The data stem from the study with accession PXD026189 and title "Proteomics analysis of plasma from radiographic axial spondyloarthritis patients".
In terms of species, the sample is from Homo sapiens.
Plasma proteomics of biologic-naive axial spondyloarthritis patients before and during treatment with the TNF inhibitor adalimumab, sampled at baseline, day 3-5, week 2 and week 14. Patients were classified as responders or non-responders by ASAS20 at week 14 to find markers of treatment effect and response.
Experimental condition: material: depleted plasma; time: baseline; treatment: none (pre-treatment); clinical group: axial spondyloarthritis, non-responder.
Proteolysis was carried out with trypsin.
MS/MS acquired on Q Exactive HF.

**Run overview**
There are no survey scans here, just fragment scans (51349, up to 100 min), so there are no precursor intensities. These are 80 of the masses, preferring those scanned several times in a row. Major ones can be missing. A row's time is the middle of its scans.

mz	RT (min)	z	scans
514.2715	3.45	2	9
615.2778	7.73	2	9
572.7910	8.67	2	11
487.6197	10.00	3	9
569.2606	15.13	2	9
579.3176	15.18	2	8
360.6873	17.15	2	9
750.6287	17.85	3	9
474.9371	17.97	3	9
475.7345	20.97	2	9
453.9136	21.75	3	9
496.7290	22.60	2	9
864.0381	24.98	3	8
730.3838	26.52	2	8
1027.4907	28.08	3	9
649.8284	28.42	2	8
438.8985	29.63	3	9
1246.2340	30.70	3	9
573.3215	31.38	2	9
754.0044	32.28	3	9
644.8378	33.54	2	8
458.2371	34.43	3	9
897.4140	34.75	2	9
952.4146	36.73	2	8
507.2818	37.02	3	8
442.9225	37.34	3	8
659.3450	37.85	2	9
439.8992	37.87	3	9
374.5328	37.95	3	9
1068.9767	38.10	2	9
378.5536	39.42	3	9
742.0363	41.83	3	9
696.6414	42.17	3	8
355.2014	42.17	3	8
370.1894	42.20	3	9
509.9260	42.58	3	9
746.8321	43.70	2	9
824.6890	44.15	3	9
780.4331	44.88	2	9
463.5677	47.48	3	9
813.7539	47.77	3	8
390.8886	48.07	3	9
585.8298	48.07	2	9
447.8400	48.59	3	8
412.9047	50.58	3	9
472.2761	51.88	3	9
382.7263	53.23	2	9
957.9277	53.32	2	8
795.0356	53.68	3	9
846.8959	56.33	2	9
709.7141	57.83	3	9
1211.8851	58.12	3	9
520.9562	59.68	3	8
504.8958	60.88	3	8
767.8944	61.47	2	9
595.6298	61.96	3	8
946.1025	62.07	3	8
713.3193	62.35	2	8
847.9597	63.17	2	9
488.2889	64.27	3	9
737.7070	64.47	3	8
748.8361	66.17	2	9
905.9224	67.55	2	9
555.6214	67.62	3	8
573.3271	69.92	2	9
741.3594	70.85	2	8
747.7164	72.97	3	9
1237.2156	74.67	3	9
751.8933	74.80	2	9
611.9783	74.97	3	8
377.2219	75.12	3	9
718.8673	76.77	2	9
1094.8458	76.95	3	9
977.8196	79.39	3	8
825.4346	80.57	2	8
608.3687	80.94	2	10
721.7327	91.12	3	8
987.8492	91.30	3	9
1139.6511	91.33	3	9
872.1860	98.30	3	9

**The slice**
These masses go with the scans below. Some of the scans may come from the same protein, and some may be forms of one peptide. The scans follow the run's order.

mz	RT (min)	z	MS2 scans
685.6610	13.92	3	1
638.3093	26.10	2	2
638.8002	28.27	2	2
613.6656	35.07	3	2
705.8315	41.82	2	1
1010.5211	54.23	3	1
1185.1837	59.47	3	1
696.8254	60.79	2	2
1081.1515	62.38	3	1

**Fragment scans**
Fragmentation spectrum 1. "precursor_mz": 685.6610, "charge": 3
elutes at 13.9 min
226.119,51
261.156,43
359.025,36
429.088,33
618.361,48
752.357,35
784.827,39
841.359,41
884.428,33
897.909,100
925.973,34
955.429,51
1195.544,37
Labelled peaks: 261.156 = y2; 784.827 = b13++; 841.359 = b14++; 897.909 = b15++
Sequence: RPQ[+0.9840]GSTC[+57.0215]RDHENELLNK
Certainty: very low
Other possibilities: RPQGSTC[+57.0215]RDHEN[+0.9840]ELLNK (very low)
These differ only in where the modification sits.
Source protein: Complement C2 (C2, P06681), if the peptide is right

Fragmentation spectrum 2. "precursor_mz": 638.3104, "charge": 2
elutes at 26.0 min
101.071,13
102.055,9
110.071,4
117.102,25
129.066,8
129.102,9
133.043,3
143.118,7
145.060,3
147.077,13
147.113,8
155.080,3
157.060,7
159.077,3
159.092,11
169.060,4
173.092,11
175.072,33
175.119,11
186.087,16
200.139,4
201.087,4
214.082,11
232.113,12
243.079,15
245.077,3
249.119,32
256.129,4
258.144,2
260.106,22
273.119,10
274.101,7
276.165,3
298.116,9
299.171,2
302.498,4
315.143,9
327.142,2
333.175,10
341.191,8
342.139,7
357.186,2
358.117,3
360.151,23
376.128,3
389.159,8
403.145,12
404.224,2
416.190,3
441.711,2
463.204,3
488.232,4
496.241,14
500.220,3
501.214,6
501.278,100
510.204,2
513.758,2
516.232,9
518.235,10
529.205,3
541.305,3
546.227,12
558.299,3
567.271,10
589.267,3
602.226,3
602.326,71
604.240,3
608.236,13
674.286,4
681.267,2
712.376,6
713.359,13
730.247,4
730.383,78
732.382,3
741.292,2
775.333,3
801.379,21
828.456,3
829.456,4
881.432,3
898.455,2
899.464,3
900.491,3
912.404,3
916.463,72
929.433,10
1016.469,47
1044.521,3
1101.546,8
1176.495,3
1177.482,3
Labelled peaks: 101.071 = immonium Q; 129.066 = int GA; 145.060 = int SG; 147.077 = a2; 155.080 = int PG; 157.060 = b2-H2O; 159.092 = immonium W; 173.092 = int AT; 175.072 = b2; 175.119 = y1; 186.087 = int GQ; 214.082 = b3-H2O; 256.129 = int TPG; 273.119 = int SGQ; 276.165 = y2; 315.143 = int QW; 342.139 = b4-H2O; 357.186 = y7-NH3++; 360.151 = b4; 404.224 = y4; 416.190 = int WQT; 501.278 = y5; 513.758 = y9-H2O++; 518.235 = a5; 529.205 = b5-NH3; 546.227 = b5; 602.326 = y6; 674.286 = b6; 712.376 = y7-H2O; 713.359 = y7-NH3; 730.383 = y7; 775.333 = b7; 898.455 = y8-H2O; 899.464 = y8-H2O isotope; 916.463 = y8; 1044.521 = y9; 1101.546 = y10
Sequence: SSGQWQTPGATR
Certainty: high
Source protein: Complement C2 (C2, P06681)

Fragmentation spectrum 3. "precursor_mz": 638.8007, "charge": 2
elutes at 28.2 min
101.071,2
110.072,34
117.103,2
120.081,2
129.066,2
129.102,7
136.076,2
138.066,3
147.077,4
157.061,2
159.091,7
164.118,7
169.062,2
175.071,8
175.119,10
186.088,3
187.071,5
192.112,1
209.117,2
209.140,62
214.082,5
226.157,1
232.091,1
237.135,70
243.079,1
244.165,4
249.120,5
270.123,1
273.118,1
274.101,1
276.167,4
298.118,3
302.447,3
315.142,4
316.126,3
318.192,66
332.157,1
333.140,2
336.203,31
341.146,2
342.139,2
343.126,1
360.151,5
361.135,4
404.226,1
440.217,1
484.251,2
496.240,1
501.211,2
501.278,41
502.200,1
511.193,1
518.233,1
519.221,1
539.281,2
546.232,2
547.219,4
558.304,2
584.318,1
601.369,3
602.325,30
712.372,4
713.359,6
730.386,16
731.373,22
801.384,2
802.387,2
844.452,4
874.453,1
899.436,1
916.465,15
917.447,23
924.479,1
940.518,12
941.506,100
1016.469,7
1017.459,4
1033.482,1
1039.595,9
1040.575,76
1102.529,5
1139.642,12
Against scan 2, the neutral mass is about 0.98 Da heavier. Recurring here: scan 2's b2, y1, y2, y4, y5, y6, y7 and y8. Moved by the same mass: that scan's b4 to 361.135, b5 to 547.219, y10 to 1102.529.
Labelled peaks: 101.071 = immonium Q; 147.077 = a2; 157.061 = b2-H2O; 159.091 = immonium W; 175.071 = b2; 175.119 = y1; 214.082 = b3-H2O; 232.091 = b3; 276.167 = y2; 333.140 = a4; 343.126 = b4-H2O; 361.135 = b4; 404.226 = y4; 484.251 = y5-NH3; 501.211 = int GQ[+0.9840]WQ; 501.278 = y5; 519.221 = a5; 547.219 = b5; 584.318 = y6-H2O; 602.325 = y6; 712.372 = y7-H2O; 713.359 = y7-NH3; 730.386 = y7; 899.436 = y8-NH3; 916.465 = y8; 1102.529 = y10
Sequence: SSGQ[+0.9840]WQTPGATR
Certainty: low
Other possibilities: SSGQWQ[+0.9840]TPGATR (very low)
These differ only in where the modification sits.
Source protein: Complement C2 (C2, P06681)

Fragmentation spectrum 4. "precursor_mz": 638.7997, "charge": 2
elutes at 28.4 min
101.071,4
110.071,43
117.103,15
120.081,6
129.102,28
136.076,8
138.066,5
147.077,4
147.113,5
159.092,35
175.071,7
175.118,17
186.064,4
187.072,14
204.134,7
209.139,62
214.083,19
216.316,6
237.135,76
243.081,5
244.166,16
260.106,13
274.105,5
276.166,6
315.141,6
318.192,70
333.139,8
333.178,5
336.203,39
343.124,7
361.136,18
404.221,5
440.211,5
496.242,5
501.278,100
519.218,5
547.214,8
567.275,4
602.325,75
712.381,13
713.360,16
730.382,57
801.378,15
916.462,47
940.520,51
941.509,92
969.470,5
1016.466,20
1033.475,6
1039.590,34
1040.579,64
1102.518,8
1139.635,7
Against scan 2, the neutral mass is about 0.98 Da heavier. The peaks in common include scan 2's b2, y1, y2, y4, y5, y6, y7 and y8. Moved by the same mass: that scan's b4 to 361.136, b5 to 547.214, y10 to 1102.518.
Labelled peaks: 101.071 = immonium Q; 147.077 = a2; 159.092 = immonium W; 175.071 = b2; 175.118 = y1; 214.083 = b3-H2O; 274.105 = int SGQ[+0.9840]; 276.166 = y2; 333.139 = a4; 343.124 = b4-H2O; 361.136 = b4; 404.221 = y4; 501.278 = y5; 519.218 = a5; 547.214 = b5; 602.325 = y6; 713.360 = y7-NH3; 730.382 = y7; 916.462 = y8; 1102.518 = y10
Sequence: SSGQ[+0.9840]WQTPGATR
Certainty: high
Source protein: Complement C2 (C2, P06681)

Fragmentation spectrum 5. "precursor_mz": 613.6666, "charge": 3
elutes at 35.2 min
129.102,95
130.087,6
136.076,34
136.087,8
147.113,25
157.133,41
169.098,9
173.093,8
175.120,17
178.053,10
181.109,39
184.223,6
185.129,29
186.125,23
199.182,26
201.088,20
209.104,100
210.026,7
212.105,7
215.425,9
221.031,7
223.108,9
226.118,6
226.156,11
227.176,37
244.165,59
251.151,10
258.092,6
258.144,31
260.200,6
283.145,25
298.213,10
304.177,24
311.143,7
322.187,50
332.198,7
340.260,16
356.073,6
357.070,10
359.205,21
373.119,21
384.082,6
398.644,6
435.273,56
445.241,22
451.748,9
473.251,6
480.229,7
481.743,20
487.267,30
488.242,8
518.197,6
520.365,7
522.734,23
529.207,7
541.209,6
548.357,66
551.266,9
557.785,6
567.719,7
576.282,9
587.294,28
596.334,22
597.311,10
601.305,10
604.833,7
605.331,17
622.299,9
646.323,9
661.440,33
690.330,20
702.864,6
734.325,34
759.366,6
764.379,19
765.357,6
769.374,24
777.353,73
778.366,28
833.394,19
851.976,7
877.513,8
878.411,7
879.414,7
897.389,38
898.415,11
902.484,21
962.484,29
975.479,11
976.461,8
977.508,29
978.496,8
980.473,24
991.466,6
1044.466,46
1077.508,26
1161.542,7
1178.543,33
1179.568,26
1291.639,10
Labelled peaks: 129.102 = y1-H2O; 130.087 = y1-NH3; 147.113 = y1; 181.109 = a2; 209.104 = b2; 226.156 = y2-H2O; 244.165 = y2; 298.213 = int AII; 304.177 = b3-H2O; 322.187 = b3; 340.260 = int IIL; 435.273 = b4; 445.241 = y5; 481.743 = y10++; 520.365 = a5; 548.357 = b5; 576.282 = y6; 646.323 = y13++; 661.440 = b6; 690.330 = y7; 702.864 = y14++; 777.353 = y8; 877.513 = b8; 962.484 = y10; 1077.508 = y11; 1161.542 = y12-NH3; 1178.543 = y12; 1291.639 = y13
Sequence: HAIILLTDGKSNMGGSPK
Certainty: high
Source protein: Complement C2 (C2, P06681)

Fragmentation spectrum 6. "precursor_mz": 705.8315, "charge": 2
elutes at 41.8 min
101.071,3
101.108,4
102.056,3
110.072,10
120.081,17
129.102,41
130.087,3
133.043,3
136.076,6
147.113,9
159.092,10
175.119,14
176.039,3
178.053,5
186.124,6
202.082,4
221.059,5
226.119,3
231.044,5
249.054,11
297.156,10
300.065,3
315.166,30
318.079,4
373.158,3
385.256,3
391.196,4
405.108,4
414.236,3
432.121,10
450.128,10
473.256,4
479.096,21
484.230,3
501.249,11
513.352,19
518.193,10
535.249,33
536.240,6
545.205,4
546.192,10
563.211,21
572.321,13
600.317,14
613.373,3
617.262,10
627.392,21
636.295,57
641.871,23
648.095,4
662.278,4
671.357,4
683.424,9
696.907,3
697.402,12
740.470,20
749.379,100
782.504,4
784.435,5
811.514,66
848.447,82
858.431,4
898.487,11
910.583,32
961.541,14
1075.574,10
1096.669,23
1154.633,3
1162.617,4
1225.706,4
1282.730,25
Labelled peaks: nothing assigned
Sequence: no reliable match

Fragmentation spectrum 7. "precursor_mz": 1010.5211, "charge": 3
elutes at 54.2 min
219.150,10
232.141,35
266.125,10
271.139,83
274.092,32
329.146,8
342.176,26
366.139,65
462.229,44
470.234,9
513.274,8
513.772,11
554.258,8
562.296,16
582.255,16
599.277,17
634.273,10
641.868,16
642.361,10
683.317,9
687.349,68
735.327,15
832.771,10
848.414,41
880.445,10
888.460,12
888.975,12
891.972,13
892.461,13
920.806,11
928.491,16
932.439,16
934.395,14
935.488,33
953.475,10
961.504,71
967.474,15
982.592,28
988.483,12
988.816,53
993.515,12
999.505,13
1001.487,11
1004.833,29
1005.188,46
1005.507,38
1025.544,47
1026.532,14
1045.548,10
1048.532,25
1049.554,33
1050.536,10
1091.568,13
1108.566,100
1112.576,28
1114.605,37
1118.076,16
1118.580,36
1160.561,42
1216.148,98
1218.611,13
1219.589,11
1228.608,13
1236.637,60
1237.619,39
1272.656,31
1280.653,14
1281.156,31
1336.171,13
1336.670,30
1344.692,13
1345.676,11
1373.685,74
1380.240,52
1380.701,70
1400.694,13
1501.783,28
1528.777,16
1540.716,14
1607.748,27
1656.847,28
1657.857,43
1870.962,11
Labelled peaks: 232.141 = y2; 266.125 = int HQ; 271.139 = b3; 329.146 = int AQE; 342.176 = b4; 462.229 = y4; 470.234 = b5; 562.296 = int PVHLD; 582.255 = b6-NH3; 599.277 = b6; 634.273 = y6; 687.349 = y12++; 735.327 = y7; 848.414 = y8; 888.460 = b17-H2O++; 891.972 = y16++; 935.488 = y17++; 961.504 = y9; 1004.833 = prec-NH3+++; 1026.532 = b19-NH3++; 1045.548 = b10; 1049.554 = y19++; 1091.568 = b20++; 1108.566 = y10; 1118.076 = y20++; 1118.580 = y20++ isotope; 1160.561 = b11; 1216.148 = y22++; 1218.611 = y11-H2O; 1219.589 = y11-NH3; 1236.637 = y11; 1280.653 = y23++; 1281.156 = y23++ isotope; 1336.171 = y24-NH3++; 1336.670 = y24-NH3++ isotope; 1344.692 = y24++; 1373.685 = y12; 1501.783 = y13; 1528.777 = b15; 1656.847 = b16; 1657.857 = b16 isotope
Sequence: NGVAQEPVHLDSPAIKHQFLLTGDTQ[+0.9840]GR
Certainty: high
Source protein: Alpha-1B-glycoprotein (A1BG, P04217)

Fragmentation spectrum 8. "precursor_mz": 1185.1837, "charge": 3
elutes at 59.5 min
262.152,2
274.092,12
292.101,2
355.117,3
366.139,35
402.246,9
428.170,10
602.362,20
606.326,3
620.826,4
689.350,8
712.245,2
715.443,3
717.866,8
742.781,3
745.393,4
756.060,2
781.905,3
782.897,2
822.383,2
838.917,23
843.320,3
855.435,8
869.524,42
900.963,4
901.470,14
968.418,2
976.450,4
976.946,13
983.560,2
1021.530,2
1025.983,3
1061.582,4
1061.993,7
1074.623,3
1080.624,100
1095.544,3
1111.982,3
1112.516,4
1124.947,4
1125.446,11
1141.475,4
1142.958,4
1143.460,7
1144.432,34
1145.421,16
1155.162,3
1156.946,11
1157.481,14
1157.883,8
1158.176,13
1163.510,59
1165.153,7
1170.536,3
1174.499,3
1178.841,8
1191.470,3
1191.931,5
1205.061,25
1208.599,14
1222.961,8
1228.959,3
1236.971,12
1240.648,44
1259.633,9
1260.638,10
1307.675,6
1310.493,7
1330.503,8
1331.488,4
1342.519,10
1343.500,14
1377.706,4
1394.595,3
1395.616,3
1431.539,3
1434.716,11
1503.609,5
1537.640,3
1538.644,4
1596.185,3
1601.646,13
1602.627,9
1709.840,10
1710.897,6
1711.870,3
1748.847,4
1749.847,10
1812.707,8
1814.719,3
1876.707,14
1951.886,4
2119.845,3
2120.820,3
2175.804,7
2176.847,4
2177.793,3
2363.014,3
Labelled peaks: 355.117 = int GHC[+57.0215]; 402.246 = y4; 428.170 = b3-NH3; 602.362 = y6; 620.826 = y12++; 689.350 = y13++; 715.443 = y7; 717.866 = y14++; 781.905 = y16++; 838.917 = y17++; 869.524 = y9; 976.450 = y19++; 983.560 = y10; 1025.983 = y20++; 1080.624 = y11; 1157.481 = b21++; 1205.061 = y24++; 1228.959 = b22-NH3++; 1240.648 = y12; 1377.706 = y13; 1434.716 = y14; 1503.609 = b13; 1596.185 = b30-H2O++; 1951.886 = y19; 2119.845 = b19; 2176.847 = b20
Sequence: QC[+57.0215]RPNGMWDGETAVC[+57.0215]DNGAGHC[+57.0215]PNPGISLGAVR
Certainty: fairly high
Source protein: Complement C2 (C2, P06681)

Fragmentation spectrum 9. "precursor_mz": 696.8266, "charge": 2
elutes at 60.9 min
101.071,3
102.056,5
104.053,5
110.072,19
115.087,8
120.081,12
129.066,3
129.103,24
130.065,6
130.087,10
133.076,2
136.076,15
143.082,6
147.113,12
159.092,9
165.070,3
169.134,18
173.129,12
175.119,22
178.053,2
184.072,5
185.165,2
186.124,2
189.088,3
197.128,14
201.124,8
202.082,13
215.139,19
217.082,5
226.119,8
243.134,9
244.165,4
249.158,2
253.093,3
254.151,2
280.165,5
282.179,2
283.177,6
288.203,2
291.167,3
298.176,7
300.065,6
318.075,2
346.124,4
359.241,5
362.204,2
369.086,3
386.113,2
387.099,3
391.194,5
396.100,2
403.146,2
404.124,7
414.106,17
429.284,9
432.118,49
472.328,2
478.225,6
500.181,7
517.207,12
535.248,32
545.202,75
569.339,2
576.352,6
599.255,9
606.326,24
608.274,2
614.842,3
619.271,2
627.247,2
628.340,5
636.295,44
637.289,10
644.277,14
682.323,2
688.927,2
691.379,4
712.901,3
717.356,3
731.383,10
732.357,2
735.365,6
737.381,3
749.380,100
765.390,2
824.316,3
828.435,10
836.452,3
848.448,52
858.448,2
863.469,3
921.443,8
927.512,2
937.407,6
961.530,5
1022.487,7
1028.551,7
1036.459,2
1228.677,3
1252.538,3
Labelled peaks: 102.056 = immonium E; 175.119 = y1; 184.072 = int SN-H2O; 189.088 = int SE-CO; 197.128 = int LT-H2O; 202.082 = int SN; 215.139 = int LT; 217.082 = int SE; 300.065 = b3-H2O; 318.075 = b3; 391.194 = y3; 404.124 = a4; 414.106 = b4-H2O; 432.118 = b4; 478.225 = y4; 517.207 = a5; 535.248 = y5; 545.202 = b5; 619.271 = y6-NH3; 627.247 = b6-NH3; 636.295 = y6; 644.277 = b6; 732.357 = y7-NH3; 749.380 = y7; 848.448 = y8; 961.530 = y9
Sequence: C[+39.9949]SSNLVLTGSSER
Certainty: medium
Source protein: Complement C2 (C2, P06681), if the peptide is right

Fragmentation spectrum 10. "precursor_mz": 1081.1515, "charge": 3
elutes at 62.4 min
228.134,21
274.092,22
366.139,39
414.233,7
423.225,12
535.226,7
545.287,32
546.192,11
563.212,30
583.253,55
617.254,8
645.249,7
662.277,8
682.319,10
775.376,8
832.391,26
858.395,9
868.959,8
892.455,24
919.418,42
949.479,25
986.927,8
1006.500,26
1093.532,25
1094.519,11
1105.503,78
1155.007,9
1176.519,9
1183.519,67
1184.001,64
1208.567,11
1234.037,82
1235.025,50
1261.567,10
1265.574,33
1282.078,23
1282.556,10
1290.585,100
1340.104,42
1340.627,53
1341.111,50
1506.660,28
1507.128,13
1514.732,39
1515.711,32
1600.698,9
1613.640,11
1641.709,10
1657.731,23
Labelled peaks: 545.287 = y4; 546.192 = b5-NH3; 563.212 = b5; 645.249 = b6-NH3; 662.277 = b6; 775.376 = b7; 832.391 = y7; 858.395 = b8-H2O; 919.418 = y8; 1105.503 = y9; 1155.007 = y20++; 1183.519 = y21++; 1234.037 = b23++; 1282.078 = y23-NH3++; 1290.585 = y23++; 1340.104 = y24++
Sequence: C[+57.0215]SSN[+0.9840]LVLTGSSEREC[+57.0215]QGNGVWSGTEPIC[+57.0215]R
Certainty: medium
Source protein: Complement C2 (C2, P06681), if the peptide is right

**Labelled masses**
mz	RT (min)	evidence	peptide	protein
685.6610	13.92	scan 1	RPQ[+0.9840]GSTC[+57.0215]RDHENELLNK (only a guess)	C2, if the peptide is right
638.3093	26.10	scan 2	SSGQWQTPGATR	C2
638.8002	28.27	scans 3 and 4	SSGQ[+0.9840]WQTPGATR	C2
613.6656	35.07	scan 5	HAIILLTDGKSNMGGSPK	C2
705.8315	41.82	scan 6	unlabelled	-
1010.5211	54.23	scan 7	NGVAQEPVHLDSPAIKHQFLLTGDTQ[+0.9840]GR	A1BG
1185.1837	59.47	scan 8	QC[+57.0215]RPNGMWDGETAVC[+57.0215]DNGAGHC[+57.0215]PNPGISLGAVR	C2
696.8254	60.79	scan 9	C[+39.9949]SSNLVLTGSSER (uncertain)	C2, if the peptide is right
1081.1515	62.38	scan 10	C[+57.0215]SSN[+0.9840]LVLTGSSEREC[+57.0215]QGNGVWSGTEPIC[+57.0215]R (uncertain)	C2, if the peptide is right

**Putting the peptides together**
- Scans 2, 3, 4, 5 and 8: 3 peptides of Complement C2 (C2, P06681). These scans cover residues 66-77, 130-162 and 369-386 of its 752 residues. Scans 1, 9 and 10 may belong here too.